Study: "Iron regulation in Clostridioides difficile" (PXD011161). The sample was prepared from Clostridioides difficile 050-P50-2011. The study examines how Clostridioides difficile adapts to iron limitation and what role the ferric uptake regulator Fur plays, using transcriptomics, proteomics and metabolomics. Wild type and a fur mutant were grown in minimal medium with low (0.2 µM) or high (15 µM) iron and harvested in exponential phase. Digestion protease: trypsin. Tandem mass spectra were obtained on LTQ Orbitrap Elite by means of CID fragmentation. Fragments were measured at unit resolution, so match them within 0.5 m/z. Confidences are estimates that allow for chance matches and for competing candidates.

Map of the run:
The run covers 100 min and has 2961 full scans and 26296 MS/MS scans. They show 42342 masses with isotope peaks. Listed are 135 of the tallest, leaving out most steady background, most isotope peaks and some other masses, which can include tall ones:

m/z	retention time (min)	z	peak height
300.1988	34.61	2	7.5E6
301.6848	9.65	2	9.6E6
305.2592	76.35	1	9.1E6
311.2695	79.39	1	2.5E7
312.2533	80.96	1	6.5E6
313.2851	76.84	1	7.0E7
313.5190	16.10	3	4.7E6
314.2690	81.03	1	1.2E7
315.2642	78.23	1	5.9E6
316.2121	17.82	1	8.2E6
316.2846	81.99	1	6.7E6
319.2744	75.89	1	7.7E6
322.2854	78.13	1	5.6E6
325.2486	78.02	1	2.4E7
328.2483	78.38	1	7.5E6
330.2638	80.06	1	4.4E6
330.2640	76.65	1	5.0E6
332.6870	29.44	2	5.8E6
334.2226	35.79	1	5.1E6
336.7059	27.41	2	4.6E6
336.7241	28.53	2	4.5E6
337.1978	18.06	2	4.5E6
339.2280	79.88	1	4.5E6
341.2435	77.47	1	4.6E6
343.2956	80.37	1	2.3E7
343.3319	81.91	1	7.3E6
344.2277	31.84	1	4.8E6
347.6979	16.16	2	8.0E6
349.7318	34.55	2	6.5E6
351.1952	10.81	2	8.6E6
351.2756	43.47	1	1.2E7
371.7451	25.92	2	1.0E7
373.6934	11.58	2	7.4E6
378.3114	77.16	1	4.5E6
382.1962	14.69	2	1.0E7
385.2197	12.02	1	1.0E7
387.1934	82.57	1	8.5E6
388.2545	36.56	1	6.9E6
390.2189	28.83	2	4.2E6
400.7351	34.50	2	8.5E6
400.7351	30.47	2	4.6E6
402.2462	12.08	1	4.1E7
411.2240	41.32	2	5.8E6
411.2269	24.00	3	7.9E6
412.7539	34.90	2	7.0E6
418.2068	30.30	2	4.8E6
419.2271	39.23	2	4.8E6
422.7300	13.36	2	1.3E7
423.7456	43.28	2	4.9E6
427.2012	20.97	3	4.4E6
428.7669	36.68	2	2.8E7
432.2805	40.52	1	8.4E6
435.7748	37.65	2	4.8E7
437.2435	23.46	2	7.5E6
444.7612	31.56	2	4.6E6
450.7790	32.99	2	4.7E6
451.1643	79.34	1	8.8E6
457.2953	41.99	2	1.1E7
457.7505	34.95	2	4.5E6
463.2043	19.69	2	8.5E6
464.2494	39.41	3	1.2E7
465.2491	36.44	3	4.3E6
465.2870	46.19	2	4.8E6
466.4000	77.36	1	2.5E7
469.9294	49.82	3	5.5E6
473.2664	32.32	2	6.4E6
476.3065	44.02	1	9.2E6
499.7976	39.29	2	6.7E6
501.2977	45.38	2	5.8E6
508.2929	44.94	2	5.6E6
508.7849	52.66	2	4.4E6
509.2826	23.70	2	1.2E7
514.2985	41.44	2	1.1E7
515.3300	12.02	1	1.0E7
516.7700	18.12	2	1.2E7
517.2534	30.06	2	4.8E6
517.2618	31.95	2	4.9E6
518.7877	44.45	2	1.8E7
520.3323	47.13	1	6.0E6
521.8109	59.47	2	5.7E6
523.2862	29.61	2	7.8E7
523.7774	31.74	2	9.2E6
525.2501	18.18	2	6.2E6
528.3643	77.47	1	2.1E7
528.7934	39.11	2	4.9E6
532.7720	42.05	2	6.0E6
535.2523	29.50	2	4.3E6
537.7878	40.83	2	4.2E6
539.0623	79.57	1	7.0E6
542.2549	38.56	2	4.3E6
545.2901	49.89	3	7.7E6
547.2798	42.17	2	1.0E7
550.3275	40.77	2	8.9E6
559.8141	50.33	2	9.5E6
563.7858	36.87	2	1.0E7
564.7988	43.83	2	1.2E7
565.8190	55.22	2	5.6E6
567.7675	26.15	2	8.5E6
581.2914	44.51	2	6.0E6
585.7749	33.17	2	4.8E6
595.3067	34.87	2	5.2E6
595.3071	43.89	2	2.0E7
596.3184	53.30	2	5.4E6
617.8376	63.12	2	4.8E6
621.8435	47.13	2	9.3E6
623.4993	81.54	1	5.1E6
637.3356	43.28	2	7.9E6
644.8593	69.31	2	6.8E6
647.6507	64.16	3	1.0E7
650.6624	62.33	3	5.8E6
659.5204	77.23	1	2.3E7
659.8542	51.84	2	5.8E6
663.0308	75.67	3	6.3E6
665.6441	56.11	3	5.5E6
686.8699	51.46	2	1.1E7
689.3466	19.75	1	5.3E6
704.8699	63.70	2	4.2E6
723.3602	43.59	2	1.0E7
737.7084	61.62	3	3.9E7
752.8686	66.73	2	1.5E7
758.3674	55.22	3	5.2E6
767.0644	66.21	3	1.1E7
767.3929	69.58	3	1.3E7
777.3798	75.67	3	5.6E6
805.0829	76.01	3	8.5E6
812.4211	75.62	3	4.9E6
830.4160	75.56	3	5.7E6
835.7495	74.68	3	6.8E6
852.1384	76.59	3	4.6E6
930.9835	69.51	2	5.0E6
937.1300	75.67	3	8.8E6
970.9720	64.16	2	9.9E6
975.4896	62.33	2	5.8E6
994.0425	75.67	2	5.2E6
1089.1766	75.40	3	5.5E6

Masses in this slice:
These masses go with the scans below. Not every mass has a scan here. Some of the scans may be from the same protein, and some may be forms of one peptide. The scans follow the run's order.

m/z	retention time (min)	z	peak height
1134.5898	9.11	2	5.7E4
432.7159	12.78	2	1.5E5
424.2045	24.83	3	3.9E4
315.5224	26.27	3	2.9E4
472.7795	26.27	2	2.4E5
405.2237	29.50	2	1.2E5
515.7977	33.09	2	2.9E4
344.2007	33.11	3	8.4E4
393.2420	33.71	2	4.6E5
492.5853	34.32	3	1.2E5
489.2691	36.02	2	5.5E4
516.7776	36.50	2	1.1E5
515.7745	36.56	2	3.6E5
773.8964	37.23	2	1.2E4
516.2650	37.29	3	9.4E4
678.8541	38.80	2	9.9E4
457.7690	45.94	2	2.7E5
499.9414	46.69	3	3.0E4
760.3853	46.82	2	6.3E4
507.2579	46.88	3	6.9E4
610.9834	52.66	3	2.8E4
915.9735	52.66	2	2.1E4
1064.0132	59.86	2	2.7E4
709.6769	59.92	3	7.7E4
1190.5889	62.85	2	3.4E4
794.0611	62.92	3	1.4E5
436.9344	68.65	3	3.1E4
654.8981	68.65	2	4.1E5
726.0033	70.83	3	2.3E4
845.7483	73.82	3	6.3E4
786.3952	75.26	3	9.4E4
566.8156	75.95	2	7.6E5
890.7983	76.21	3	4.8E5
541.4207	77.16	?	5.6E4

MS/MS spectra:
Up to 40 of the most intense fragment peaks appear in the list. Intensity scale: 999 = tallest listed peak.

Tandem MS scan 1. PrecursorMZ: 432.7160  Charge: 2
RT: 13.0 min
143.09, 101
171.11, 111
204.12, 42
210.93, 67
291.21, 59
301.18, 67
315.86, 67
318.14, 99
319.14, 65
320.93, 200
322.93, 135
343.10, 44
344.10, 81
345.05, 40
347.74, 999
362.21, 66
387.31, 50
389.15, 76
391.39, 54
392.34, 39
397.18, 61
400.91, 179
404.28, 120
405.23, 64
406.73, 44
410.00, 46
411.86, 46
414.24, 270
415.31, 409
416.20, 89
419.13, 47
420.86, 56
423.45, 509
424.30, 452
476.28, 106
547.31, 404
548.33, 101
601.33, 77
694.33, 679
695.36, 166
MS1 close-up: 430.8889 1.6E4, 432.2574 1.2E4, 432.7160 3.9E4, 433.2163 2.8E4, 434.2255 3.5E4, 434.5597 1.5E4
Matches:
#1 GLM[+15.9949]ANASGK [99%]
Fragment assignments: 204.12 is y2+, 291.21 is y3+, 362.21 is y4+, 476.28 is y5+, 547.31 is y6+, 694.33 is y7+, 347.74 is y7++, 404.28 is y8++, 171.11 is b2+, 318.14 is b3+, 389.15 is b4+, 344.10 is y4-H2O+, 143.09 is a2+, 423.45 is precursor-H2O++, 548.33 is y6+ iso1, 695.36 is y7+ iso1

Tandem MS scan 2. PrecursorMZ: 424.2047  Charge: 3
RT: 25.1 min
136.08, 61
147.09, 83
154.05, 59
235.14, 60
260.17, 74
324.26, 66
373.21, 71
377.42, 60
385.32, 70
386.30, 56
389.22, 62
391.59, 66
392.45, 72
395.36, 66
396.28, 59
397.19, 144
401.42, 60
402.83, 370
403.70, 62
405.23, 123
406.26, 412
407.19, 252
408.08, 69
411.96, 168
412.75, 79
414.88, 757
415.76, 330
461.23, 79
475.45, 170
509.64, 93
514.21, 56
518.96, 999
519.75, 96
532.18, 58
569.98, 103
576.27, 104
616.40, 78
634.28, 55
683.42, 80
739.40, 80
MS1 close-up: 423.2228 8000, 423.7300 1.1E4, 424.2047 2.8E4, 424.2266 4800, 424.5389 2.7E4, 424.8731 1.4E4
Matches:
#1 SM[+15.9949]SPLYDDAKK [99%]
Fragment assignments: 147.09 is y1+, 461.23 is y4+, 576.27 is y5+, 739.40 is y6+, 475.45 is y8++, 518.96 is y9++, 235.14 is b2+, 532.18 is b5+, 509.64 is y9-H2O++, 514.21 is b5-H2O+, 136.08 is Y immonium

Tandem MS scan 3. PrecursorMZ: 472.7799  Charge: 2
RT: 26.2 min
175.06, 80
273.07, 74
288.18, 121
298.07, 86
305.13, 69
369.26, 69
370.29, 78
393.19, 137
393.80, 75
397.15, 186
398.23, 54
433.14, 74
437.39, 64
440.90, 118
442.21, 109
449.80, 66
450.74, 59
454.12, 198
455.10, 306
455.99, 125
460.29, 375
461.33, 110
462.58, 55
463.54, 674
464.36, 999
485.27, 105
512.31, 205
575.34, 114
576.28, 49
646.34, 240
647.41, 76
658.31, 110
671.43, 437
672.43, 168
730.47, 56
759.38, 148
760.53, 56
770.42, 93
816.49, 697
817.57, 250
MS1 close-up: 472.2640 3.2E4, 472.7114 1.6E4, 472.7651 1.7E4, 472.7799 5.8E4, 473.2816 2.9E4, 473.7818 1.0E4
Matches:
#1 KGLADTAIR [99%]
Fragment assignments: 175.06 is y1+, 288.18 is y2+, 460.29 is y4+, 575.34 is y5+, 646.34 is y6+, 759.38 is y7+, 816.49 is y8+, 370.29 is b4+, 485.27 is b5+, 770.42 is b8+, 442.21 is y4-H2O+, 463.54 is precursor-H2O++, 461.33 is y4+ iso1, 576.28 is y5+ iso1, 647.41 is y6+ iso1, 760.53 is y7+ iso1, 817.57 is y8+ iso1

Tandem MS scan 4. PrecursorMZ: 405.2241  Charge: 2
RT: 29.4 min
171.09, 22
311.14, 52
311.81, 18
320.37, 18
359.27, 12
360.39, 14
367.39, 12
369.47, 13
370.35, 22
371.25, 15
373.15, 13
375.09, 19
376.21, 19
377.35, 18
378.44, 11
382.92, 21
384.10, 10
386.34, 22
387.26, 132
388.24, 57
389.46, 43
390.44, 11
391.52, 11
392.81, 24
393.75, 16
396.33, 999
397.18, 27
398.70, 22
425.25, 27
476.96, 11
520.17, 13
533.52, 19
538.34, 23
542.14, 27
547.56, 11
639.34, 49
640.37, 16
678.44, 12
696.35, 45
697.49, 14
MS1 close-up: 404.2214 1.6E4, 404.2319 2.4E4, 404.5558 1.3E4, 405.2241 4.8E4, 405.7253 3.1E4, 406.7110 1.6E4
Matches:
#1 LGTIYDK [90%]
Fragment assignments: 425.25 is y3+, 538.34 is y4+, 639.34 is y5+, 696.35 is y6+, 171.09 is b2+, 311.14 is y5-H2O++, 396.33 is precursor-H2O++, 640.37 is y5+ iso1, 697.49 is y6+ iso1

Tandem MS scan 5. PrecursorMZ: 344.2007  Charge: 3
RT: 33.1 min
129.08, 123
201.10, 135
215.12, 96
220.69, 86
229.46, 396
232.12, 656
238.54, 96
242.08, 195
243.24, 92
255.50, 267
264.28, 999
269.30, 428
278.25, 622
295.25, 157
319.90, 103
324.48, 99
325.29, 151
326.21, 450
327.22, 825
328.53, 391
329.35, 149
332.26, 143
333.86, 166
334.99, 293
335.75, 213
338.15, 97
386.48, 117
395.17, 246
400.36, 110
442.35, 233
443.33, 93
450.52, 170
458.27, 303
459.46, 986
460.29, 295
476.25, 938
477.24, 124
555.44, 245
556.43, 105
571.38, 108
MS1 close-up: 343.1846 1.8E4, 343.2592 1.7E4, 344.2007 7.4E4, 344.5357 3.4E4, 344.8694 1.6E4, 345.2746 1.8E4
Matches:
#1 LKVTLEDGR [99%]
Fragment assignments: 232.12 is y2+, 476.25 is y4+, 238.54 is y4++, 295.25 is y5++, 395.17 is y7++, 459.46 is y8++, 442.35 is b4+, 555.44 is b5+, 278.25 is b5++, 400.36 is b7++, 215.12 is y2-NH3+, 269.30 is b5-H2O++, 333.86 is b6-H2O++, 443.33 is b4+ iso1, 477.24 is y4+ iso1, 556.43 is b5+ iso1

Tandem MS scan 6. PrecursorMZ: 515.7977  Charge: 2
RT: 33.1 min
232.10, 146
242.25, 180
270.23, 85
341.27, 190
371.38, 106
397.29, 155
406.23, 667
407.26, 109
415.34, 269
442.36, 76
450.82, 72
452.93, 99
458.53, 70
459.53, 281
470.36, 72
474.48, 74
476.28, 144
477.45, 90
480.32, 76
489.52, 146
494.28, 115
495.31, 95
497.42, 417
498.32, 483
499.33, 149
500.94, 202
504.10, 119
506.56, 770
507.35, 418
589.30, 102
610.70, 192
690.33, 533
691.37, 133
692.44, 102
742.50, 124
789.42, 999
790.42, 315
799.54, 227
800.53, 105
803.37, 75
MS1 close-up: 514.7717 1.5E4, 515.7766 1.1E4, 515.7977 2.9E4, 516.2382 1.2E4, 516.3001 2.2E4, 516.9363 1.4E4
The same neutral mass as scan 5, at another charge and at about the same time. Shared peaks include that scan's b4+, y2+, y4+ and y8++.
Matches:
#1 LKVTLEDGR [99%]
Fragment assignments: 232.10 is y2+, 476.28 is y4+, 589.30 is y5+, 690.33 is y6+, 789.42 is y7+, 459.53 is y8++, 242.25 is b2+, 341.27 is b3+, 442.36 is b4+, 799.54 is b7+, 506.56 is precursor-H2O++, 691.37 is y6+ iso1, 790.42 is y7+ iso1, 800.53 is b7+ iso1

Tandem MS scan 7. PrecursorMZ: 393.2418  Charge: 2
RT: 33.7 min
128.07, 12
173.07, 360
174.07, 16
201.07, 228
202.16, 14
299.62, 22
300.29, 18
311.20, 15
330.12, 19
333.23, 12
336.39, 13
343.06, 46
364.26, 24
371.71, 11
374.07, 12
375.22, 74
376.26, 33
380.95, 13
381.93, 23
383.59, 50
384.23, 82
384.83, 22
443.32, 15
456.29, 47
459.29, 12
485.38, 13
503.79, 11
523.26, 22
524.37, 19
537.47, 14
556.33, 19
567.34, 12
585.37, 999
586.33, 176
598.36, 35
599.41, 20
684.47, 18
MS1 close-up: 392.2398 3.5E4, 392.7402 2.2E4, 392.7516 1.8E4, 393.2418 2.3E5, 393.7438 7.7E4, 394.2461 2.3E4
Matches:
#1 TVEIPVK [75%]
Fragment assignments: 456.29 is y4+, 585.37 is y5+, 201.07 is b2+, 523.26 is b5-NH3+, 173.07 is a2+, 384.23 is precursor-H2O++, 586.33 is y5+ iso1

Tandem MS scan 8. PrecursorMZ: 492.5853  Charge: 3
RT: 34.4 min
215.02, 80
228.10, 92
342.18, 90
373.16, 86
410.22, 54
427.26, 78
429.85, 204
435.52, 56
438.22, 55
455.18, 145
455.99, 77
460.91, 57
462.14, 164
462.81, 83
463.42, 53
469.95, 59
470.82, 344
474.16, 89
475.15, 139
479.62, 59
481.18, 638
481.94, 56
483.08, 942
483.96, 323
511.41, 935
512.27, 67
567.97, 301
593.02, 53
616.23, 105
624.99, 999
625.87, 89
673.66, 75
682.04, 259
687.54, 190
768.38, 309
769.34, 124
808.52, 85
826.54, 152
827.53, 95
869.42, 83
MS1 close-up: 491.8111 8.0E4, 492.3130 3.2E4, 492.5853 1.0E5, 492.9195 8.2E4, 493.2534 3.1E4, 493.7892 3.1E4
Matches:
#1 LNNIYIM[+15.9949]AHSGAR [99%]
Fragment assignments: 429.85 is y8++, 511.41 is y9++, 567.97 is y10++, 624.99 is y11++, 682.04 is y12++, 342.18 is b3+, 455.18 is b4+, 475.15 is b8++, 438.22 is b4-NH3+, 427.26 is a4+, 228.10 is b2+ or y2-H2O+, 373.16 is y7++ or y4-NH3+

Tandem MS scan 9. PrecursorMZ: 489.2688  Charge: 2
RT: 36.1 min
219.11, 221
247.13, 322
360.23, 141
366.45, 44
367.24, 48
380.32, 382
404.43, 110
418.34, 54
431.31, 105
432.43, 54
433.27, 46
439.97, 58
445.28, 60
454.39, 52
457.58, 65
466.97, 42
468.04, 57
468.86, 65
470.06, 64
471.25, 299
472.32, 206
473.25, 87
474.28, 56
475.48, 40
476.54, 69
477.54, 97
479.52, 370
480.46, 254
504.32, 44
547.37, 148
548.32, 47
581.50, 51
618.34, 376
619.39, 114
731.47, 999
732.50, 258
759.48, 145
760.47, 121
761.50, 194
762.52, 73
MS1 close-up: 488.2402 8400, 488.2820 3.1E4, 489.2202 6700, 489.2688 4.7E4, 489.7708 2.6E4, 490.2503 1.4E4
Matches:
#1 VFIAEAEAK [99%]
Fragment assignments: 418.34 is y4+, 547.37 is y5+, 618.34 is y6+, 731.47 is y7+, 439.97 is y8++, 247.13 is b2+, 360.23 is b3+, 431.31 is b4+, 760.47 is b7+, 219.11 is a2+, 548.32 is y5+ iso1, 619.39 is y6+ iso1, 732.50 is y7+ iso1

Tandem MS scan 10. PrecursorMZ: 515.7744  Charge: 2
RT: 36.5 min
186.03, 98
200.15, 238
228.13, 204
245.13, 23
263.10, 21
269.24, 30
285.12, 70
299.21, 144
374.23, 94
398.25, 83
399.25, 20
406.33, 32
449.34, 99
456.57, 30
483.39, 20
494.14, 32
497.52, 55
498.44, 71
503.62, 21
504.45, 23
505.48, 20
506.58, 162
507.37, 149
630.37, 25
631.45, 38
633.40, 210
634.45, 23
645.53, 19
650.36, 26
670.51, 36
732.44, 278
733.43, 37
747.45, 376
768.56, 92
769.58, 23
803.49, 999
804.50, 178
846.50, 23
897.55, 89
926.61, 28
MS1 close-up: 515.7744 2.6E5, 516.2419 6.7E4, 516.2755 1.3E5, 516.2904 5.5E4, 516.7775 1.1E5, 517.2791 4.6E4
Matches:
#1 NIAVEKIED [99%]
Fragment assignments: 263.10 is y2+, 504.45 is y4+, 633.40 is y5+, 732.44 is y6+, 803.49 is y7+, 228.13 is b2+, 299.21 is b3+, 398.25 is b4+, 768.56 is b7+, 897.55 is b8+, 449.34 is b8++, 245.13 is y2-H2O+, 200.15 is a2+, 506.58 is precursor-H2O++, 399.25 is b4+ iso1, 634.45 is y5+ iso1, 733.43 is y6+ iso1, 769.58 is b7+ iso1, 804.50 is y7+ iso1

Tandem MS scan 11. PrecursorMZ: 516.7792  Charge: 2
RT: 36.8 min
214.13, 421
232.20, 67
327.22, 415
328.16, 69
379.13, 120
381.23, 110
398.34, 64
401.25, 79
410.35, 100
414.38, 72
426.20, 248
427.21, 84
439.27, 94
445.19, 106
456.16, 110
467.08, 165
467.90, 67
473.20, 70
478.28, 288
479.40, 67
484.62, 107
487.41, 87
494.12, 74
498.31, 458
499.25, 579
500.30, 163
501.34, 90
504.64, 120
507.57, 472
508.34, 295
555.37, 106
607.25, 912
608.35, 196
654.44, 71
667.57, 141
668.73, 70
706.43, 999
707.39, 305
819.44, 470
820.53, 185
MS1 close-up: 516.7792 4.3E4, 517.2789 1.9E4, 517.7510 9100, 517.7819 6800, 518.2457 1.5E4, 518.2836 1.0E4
Matches:
#1 VNIVEVM[+15.9949]GR [99%]
Fragment assignments: 232.20 is y2+, 379.13 is y3+, 478.28 is y4+, 607.25 is y5+, 706.43 is y6+, 819.44 is y7+, 410.35 is y7++, 214.13 is b2+, 327.22 is b3+, 426.20 is b4+, 555.37 is b5+, 654.44 is b6+, 398.34 is a4+, 507.57 is precursor-H2O++, 427.21 is b4+ iso1, 479.40 is y4+ iso1, 608.35 is y5+ iso1, 707.39 is y6+ iso1, 820.53 is y7+ iso1

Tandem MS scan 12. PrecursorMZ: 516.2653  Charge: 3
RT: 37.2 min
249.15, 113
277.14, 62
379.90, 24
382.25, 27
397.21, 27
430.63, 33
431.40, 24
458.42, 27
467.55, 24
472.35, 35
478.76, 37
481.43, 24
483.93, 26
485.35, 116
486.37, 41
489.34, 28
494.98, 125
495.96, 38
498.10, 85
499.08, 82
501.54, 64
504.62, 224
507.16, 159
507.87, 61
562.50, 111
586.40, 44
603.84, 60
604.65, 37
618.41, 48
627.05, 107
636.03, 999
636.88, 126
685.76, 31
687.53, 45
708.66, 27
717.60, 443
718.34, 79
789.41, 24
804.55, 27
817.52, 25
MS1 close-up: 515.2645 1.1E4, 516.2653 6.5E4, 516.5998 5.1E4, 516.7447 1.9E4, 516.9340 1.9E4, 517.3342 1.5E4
Matches:
#1 LYM[+15.9949]DYSATTPIKK [99%]
Fragment assignments: 485.35 is y4+, 586.40 is y5+, 687.53 is y6+, 379.90 is y7++, 504.62 is y9++, 562.50 is y10++, 636.03 is y11++, 717.60 is y12++, 277.14 is b2+, 789.41 is b6+, 627.05 is y11-H2O++, 249.15 is a2+, 486.37 is y4+ iso1

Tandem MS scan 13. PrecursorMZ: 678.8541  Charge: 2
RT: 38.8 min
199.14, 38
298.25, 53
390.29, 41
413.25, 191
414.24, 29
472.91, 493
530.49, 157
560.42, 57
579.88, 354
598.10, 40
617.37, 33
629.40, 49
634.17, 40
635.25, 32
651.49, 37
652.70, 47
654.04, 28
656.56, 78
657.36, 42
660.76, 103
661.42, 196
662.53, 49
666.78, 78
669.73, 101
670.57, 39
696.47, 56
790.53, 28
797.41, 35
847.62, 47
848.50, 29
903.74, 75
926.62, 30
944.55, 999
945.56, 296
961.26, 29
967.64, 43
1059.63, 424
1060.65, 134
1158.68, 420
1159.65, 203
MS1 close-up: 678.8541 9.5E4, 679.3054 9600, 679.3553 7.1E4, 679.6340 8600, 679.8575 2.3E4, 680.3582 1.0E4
Matches:
#1 VVVDPGETGLNEK [99%]
Fragment assignments: 390.29 is y3+, 560.42 is y5+, 661.42 is y6+, 790.53 is y7+, 847.62 is y8+, 944.55 is y9+, 472.91 is y9++, 1059.63 is y10+, 530.49 is y10++, 1158.68 is y11+, 579.88 is y11++, 629.40 is y12++, 199.14 is b2+, 298.25 is b3+, 413.25 is b4+, 696.47 is b7+, 797.41 is b8+, 967.64 is b10+, 926.62 is y9-H2O+, 669.73 is precursor-H2O++, 414.24 is b4+ iso1, 662.53 is y6+ iso1, 848.50 is y8+ iso1, 945.56 is y9+ iso1, 1060.65 is y10+ iso1, 1159.65 is y11+ iso1

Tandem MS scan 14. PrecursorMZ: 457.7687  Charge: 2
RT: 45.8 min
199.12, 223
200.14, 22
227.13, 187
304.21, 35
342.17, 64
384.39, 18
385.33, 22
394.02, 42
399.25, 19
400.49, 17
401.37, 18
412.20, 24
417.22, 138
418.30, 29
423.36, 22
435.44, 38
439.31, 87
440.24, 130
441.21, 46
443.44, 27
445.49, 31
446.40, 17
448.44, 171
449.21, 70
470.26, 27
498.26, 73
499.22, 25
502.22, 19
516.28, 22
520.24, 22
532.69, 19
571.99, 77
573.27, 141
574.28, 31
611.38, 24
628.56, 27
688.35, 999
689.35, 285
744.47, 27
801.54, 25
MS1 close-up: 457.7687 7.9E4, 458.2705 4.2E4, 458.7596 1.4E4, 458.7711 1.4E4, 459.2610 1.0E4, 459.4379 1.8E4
Matches:
#1 LIDGVLER [99%]
Fragment assignments: 304.21 is y2+, 417.22 is y3+, 516.28 is y4+, 573.27 is y5+, 688.35 is y6+, 801.54 is y7+, 227.13 is b2+, 342.17 is b3+, 611.38 is b6+, 199.12 is a2+, 470.26 is a5+, 448.44 is precursor-H2O++, 418.30 is y3+ iso1, 574.28 is y5+ iso1, 689.35 is y6+ iso1

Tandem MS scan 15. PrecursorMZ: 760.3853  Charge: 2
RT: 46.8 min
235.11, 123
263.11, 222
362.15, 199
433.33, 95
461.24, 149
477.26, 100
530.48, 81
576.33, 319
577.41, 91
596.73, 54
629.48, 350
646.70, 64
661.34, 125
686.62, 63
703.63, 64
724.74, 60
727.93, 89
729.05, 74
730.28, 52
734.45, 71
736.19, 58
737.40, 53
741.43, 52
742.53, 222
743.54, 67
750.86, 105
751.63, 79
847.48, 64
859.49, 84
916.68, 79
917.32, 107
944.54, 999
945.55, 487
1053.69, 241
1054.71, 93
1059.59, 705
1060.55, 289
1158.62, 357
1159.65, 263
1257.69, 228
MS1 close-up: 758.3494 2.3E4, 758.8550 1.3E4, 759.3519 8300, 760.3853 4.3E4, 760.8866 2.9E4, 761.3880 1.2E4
Compared with scan 13, this peptide measures about 163.06 Da heavier. Recurring here: that scan's y6+, y8+, y9+, y10+, y10++, y11+ and y12++. Shifted by that mass: scan 13's b2+ to 362.15 (b3+ here), b3+ to 461.24 (b4+ here), b4+ to 576.33 (b5+ here), b7+ to 859.49 (b8+ here).
Matches:
#1 YVVVDPGETGLNEK [99%]
Fragment assignments: 661.34 is y6+, 847.48 is y8+, 944.54 is y9+, 1059.59 is y10+, 530.48 is y10++, 1158.62 is y11+, 1257.69 is y12+, 629.48 is y12++, 263.11 is b2+, 362.15 is b3+, 461.24 is b4+, 576.33 is b5+, 859.49 is b8+, 235.11 is a2+, 433.33 is a4+, 577.41 is b5+ iso1, 945.55 is y9+ iso1, 1060.55 is y10+ iso1, 1159.65 is y11+ iso1

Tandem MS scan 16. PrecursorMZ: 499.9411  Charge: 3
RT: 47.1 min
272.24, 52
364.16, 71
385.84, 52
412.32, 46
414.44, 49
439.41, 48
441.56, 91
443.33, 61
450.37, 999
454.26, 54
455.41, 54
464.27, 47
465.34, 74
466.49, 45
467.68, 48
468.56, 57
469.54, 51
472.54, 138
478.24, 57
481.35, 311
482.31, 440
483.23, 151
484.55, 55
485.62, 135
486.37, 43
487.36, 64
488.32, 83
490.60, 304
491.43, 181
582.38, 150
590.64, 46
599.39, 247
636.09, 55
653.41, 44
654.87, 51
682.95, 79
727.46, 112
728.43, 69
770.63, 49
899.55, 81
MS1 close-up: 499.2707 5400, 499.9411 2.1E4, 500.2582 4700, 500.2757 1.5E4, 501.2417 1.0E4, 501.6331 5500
Matches: unassigned

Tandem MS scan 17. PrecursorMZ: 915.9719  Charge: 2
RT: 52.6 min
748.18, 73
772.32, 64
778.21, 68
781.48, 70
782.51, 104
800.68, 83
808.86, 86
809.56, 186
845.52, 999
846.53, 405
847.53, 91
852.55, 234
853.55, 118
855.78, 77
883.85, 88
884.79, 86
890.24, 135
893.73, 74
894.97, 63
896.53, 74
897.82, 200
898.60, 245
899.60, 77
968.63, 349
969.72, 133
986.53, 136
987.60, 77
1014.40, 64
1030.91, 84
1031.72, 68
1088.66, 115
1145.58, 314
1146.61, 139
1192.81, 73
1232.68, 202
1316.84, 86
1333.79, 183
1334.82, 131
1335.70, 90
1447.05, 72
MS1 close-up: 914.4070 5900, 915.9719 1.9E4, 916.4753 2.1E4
Matches:
#1 TIGLLTSGGDAPGM[+15.9949]NAAIR [98%]
Fragment assignments: 845.52 is y8+, 1088.66 is y11+, 1145.58 is y12+, 1232.68 is y13+, 1333.79 is y14+, 800.68 is b9+, 986.53 is b11+, 782.51 is b9-H2O+, 968.63 is b11-H2O+, 846.53 is y8+ iso1, 969.72 is b11-H2O+ iso1, 987.60 is b11+ iso1, 1146.61 is y12+ iso1, 1334.82 is y14+ iso1

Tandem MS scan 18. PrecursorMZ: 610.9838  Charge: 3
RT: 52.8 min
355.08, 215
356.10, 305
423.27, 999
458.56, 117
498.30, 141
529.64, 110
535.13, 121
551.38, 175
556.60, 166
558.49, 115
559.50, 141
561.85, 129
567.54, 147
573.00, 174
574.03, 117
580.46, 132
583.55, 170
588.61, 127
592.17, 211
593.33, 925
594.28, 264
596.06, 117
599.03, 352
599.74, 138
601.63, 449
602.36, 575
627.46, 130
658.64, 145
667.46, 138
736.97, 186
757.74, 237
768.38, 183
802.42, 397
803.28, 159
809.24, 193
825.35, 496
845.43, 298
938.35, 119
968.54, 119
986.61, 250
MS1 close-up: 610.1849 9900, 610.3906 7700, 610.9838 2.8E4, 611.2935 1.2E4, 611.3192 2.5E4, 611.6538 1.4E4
Matches:
#1 TIGLLTSGGDAPGM[+15.9949]NAAIR [90%]
Fragment assignments: 845.43 is y8+, 423.27 is y8++, 667.46 is y14++, 809.24 is y17++, 498.30 is b5+, 986.61 is b11+, 736.97 is b16++, 968.54 is b11-H2O+, 561.85 is b13-H2O++, 458.56 is b10++ or y9++

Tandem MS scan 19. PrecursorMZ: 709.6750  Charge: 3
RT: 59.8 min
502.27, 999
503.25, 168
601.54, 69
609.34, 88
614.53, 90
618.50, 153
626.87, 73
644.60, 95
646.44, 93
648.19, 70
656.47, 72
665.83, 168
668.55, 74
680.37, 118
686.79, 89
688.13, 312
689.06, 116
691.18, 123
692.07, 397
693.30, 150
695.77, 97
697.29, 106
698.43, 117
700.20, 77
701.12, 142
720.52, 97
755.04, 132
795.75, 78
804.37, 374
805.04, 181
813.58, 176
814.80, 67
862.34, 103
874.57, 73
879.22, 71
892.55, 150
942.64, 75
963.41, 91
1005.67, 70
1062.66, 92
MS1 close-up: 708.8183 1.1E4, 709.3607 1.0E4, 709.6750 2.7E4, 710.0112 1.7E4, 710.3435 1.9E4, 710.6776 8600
Matches:
#1 YSTLGGITVAVDDM[+15.9949]SVPEEK [90%]
Fragment assignments: 502.27 is y4+, 688.13 is y6+, 618.50 is y11++, 692.07 is b7+, 892.55 is b9+, 963.41 is b10+, 1062.66 is b11+, 720.52 is b14++, 813.58 is b16++, 862.34 is b17++, 609.34 is y11-H2O++, 874.57 is b9-H2O+, 755.04 is b15-H2O++, 804.37 is b16-H2O++, 503.25 is y4+ iso1, 689.06 is y6+ iso1

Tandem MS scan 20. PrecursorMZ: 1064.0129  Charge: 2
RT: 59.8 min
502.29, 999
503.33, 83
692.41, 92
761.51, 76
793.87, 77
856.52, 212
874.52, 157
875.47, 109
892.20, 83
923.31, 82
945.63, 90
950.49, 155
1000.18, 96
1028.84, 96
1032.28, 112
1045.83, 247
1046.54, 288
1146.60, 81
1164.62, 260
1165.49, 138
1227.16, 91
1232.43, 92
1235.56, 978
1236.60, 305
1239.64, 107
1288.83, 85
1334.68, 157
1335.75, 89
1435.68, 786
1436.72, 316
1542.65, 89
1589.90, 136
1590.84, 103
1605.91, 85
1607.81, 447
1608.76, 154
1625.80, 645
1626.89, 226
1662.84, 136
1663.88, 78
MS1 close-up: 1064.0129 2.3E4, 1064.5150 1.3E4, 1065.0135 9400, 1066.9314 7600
Matches:
#1 YSTLGGITVAVDDM[+15.9949]SVPEEK [90%]
Fragment assignments: 502.29 is y4+, 950.49 is y8+, 1164.62 is y10+, 1235.56 is y11+, 1334.68 is y12+, 1435.68 is y13+, 1605.91 is y15+, 1662.84 is y16+, 692.41 is b7+, 1625.80 is b16+, 1146.60 is y10-H2O+, 874.52 is b9-H2O+, 945.63 is b10-H2O+, 1607.81 is b16-H2O+, 503.33 is y4+ iso1, 875.47 is b9-H2O+ iso1, 1165.49 is y10+ iso1, 1236.60 is y11+ iso1, 1335.75 is y12+ iso1, 1436.72 is y13+ iso1, 1608.76 is b16-H2O+ iso1, 1626.89 is b16+ iso1, 1663.88 is y16+ iso1

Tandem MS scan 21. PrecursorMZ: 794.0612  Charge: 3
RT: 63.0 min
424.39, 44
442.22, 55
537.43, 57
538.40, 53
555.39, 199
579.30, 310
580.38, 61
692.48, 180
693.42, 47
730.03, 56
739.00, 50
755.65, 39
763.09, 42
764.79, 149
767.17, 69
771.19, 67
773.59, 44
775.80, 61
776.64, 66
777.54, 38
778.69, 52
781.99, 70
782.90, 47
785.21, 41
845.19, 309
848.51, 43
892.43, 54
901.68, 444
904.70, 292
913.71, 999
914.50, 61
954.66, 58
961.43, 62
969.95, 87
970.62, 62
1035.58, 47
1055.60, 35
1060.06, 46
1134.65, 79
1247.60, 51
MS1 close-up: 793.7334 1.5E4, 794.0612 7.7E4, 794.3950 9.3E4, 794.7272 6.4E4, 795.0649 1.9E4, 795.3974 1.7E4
Matches:
#1 EVNVIPEEGETQTYVIPYGSR [90%]
Fragment assignments: 579.30 is y5+, 692.48 is y6+, 954.66 is y8+, 1055.60 is y9+, 913.71 is y16++, 969.95 is y17++, 442.22 is b4+, 555.39 is b5+, 845.19 is b15++, 901.68 is b16++, 1060.06 is b19++, 773.59 is y7-H2O+, 904.70 is y16-H2O++, 537.43 is b5-H2O+, 580.38 is y5+ iso1, 693.42 is y6+ iso1

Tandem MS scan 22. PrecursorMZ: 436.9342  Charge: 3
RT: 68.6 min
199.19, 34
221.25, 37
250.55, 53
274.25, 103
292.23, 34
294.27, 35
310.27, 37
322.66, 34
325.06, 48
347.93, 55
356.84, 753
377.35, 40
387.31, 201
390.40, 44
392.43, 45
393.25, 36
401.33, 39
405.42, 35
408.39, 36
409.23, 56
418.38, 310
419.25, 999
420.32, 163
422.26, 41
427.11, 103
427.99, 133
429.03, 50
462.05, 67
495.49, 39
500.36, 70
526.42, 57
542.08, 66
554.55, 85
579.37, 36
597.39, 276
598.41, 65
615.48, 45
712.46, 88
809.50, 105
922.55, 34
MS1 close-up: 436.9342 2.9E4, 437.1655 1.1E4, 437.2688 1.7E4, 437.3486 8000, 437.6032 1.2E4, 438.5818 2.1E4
Matches:
#1 LLELGAPDIIVR [99%]
Fragment assignments: 274.25 is y2+, 387.31 is y3+, 500.36 is y4+, 615.48 is y5+, 712.46 is y6+, 356.84 is y6++, 392.43 is y7++, 542.08 is y10++, 526.42 is b5+, 597.39 is b6+, 809.50 is b8+, 405.42 is b8++, 922.55 is b9+, 462.05 is b9++, 579.37 is b6-H2O+, 199.19 is a2+

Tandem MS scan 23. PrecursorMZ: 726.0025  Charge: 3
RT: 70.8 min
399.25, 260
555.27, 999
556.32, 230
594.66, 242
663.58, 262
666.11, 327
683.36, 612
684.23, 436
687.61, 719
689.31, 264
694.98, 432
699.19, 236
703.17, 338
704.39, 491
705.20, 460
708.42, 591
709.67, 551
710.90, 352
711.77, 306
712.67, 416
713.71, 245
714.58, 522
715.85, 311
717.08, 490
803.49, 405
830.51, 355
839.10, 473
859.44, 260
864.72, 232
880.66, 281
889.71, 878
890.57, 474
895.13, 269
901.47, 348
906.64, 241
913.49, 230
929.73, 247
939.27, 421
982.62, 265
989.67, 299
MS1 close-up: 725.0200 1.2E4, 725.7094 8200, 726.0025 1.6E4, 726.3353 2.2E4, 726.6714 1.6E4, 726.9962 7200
Matches:
#1 ADLVTGM[+15.9949]VGEFDELQGFM[+15.9949]GK [90%]
Fragment assignments: 555.27 is y5+, 683.36 is y6+, 594.66 is y10++, 687.61 is y12++, 839.10 is y15++, 889.71 is y16++, 939.27 is y17++, 399.25 is b4+, 704.39 is b7+, 803.49 is b8+, 913.49 is b17++, 880.66 is y16-H2O++, 556.32 is y5+ iso1

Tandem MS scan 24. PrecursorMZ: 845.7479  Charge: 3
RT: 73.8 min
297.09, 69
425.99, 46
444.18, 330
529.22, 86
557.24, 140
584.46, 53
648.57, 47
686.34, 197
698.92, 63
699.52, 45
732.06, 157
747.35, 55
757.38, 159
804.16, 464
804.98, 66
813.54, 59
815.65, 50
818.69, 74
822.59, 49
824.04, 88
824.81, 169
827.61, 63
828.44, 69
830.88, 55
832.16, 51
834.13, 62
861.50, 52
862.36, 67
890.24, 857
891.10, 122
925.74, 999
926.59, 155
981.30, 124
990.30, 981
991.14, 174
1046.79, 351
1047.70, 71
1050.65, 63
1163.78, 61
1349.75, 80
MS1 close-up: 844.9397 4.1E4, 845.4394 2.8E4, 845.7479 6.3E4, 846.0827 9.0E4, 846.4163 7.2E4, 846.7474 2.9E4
Matches:
#1 [-17.0265]-QGQM[+15.9949]LEAGDPLTQGFINPHDIVR [99%]
Fragment assignments: 584.46 is y10++, 648.57 is y11++, 698.92 is y12++, 804.16 is y14++, 861.50 is y15++, 890.24 is y16++, 925.74 is y17++, 990.30 is y18++, 1046.79 is y19++, 297.09 is b3+, 444.18 is b4+, 557.24 is b5+, 686.34 is b6+, 757.38 is b7+, 981.30 is y18-H2O++, 529.22 is a5+

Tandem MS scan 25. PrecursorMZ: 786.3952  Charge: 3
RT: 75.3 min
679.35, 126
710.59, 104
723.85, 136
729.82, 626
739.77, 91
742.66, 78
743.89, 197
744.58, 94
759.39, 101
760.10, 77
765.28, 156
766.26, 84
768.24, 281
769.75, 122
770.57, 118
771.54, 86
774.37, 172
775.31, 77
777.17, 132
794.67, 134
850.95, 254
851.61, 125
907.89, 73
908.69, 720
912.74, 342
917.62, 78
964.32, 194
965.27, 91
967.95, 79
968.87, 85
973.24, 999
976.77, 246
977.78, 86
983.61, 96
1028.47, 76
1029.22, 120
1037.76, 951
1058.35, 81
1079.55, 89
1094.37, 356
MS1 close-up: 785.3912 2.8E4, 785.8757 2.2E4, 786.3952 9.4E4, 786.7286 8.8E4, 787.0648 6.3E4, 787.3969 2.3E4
Matches:
#1 GLLEEDLTEM[+15.9949]NLSSVGDIIHR [99%]
Fragment assignments: 710.59 is y6+, 983.61 is y9+, 743.89 is y13++, 794.67 is y14++, 850.95 is y15++, 908.69 is y16++, 973.24 is y17++, 1037.76 is y18++, 1094.37 is y19++, 729.82 is y19+++, 742.66 is a7+

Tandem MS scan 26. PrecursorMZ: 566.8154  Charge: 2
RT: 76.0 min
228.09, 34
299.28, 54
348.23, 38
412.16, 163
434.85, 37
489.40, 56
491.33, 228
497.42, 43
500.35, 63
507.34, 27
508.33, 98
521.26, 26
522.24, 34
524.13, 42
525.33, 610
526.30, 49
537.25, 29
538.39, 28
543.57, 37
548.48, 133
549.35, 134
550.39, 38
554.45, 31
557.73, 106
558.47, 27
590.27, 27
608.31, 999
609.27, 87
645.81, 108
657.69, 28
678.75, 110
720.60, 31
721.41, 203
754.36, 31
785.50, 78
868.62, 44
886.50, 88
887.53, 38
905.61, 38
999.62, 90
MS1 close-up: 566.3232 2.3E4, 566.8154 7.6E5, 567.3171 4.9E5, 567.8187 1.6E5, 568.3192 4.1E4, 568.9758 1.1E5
Matches:
#1 NIALLPYTLD [99%]
Fragment assignments: 348.23 is y3+, 608.31 is y5+, 721.41 is y6+, 905.61 is y8+, 228.09 is b2+, 299.28 is b3+, 412.16 is b4+, 525.33 is b5+, 785.50 is b7+, 886.50 is b8+, 999.62 is b9+, 590.27 is y5-H2O+, 507.34 is b5-H2O+, 508.33 is b5-NH3+, 868.62 is b8-H2O+, 497.42 is a5+, 557.73 is precursor-H2O++, 526.30 is b5+ iso1, 609.27 is y5+ iso1

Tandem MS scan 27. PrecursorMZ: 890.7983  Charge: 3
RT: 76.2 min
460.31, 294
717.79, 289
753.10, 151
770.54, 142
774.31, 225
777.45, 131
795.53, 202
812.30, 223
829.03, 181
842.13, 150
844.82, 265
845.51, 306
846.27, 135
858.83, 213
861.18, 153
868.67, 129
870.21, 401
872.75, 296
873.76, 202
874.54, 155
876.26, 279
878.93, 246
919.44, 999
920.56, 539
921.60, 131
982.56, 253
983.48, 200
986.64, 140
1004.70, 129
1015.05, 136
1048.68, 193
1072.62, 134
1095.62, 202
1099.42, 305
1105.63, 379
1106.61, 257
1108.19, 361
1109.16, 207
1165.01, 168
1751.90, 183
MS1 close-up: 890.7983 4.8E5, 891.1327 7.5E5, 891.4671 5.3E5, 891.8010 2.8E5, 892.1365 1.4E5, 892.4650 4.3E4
Matches:
#1 EVNIGEAVGIIAAQSIGEPGTQLTM[+15.9949]R [90%]
Fragment assignments: 919.44 is y8+, 460.31 is y8++, 1048.68 is y9+, 1105.63 is y10+, 753.10 is y14++, 844.82 is y16++, 1015.05 is y20++, 1108.19 is y22++, 1165.01 is y23++, 982.56 is b10+, 1095.62 is b11+, 1751.90 is b18+, 717.79 is y13++ or b15-H2O++, 812.30 is b8+ or b17++, 920.56 is y8+ iso1, 983.48 is b10+ iso1, 1106.61 is y10+ iso1

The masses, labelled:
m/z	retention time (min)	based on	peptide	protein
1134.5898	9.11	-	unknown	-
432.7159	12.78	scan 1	GLM[+15.9949]ANASGK	rpoC
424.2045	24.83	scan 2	SM[+15.9949]SPLYDDAKK	iscS2
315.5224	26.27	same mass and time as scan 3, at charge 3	KGLADTAIR	rpoC
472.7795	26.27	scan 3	KGLADTAIR	rpoC
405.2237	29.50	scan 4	LGTIYDK	glyS
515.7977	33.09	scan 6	LKVTLEDGR	rpoC
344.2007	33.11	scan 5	LKVTLEDGR	rpoC
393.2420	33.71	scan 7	TVEIPVK (uncertain)	rpoC, if the peptide is right
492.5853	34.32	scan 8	LNNIYIM[+15.9949]AHSGAR	rpoC
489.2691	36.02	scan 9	VFIAEAEAK	rpoC
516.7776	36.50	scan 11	VNIVEVM[+15.9949]GR	pfkA
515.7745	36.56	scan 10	NIAVEKIED	rpoC
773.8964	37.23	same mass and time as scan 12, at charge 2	LYM[+15.9949]DYSATTPIKK	iscS2
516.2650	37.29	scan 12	LYM[+15.9949]DYSATTPIKK	iscS2
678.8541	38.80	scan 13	VVVDPGETGLNEK	rpoC
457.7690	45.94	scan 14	LIDGVLER	iscS2
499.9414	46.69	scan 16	unknown	-
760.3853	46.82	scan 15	YVVVDPGETGLNEK	rpoC
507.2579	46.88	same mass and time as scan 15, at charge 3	YVVVDPGETGLNEK	rpoC
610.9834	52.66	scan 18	TIGLLTSGGDAPGM[+15.9949]NAAIR	pfkA
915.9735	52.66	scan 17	TIGLLTSGGDAPGM[+15.9949]NAAIR	pfkA
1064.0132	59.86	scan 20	YSTLGGITVAVDDM[+15.9949]SVPEEK	rpoC
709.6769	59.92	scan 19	YSTLGGITVAVDDM[+15.9949]SVPEEK	rpoC
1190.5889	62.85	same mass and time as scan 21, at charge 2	EVNVIPEEGETQTYVIPYGSR	rpoC
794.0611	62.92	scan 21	EVNVIPEEGETQTYVIPYGSR	rpoC
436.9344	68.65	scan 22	LLELGAPDIIVR	rpoC
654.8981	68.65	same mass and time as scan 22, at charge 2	LLELGAPDIIVR	rpoC
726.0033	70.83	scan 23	ADLVTGM[+15.9949]VGEFDELQGFM[+15.9949]GK	glyS
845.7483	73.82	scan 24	[-17.0265]-QGQM[+15.9949]LEAGDPLTQGFINPHDIVR	rpoC
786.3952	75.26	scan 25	GLLEEDLTEM[+15.9949]NLSSVGDIIHR	pfkA
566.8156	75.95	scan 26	NIALLPYTLD	rpsR
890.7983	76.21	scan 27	EVNIGEAVGIIAAQSIGEPGTQLTM[+15.9949]R	rpoC
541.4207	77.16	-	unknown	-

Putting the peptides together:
- Scans 1, 3, 5, 6, 8, 9, 10, 13, 15, 19, 20, 21, 22, 24 and 27: 13 peptides of DNA-directed RNA polymerase subunit beta' (rpoC, Q18CF3). These scans cover residues 134-147, 271-282, 540-548, 622-641, 643-651, 695-707, 721-729, 757-765, 884-909, 960-980, 985-1007 and 1153-1161 of its 1161 residues. Scan 7 may belong here too.
- Scans 2, 12 and 14: 3 peptides of Cysteine desulfurase IscS (iscS2, A0A381I915). These scans cover residues 6-18, 274-281 and 382-392 of its 406 residues.
- Scans 4 and 23: 2 peptides of Glycine--tRNA ligase beta subunit (glyS, Q182B8). These scans cover residues 355-361 and 394-413 of its 688 residues.
- Scans 11, 17, 18 and 25: 3 peptides of ATP-dependent 6-phosphofructokinase (pfkA, Q180P4). These scans cover residues 3-21, 43-63 and 163-171 of its 319 residues.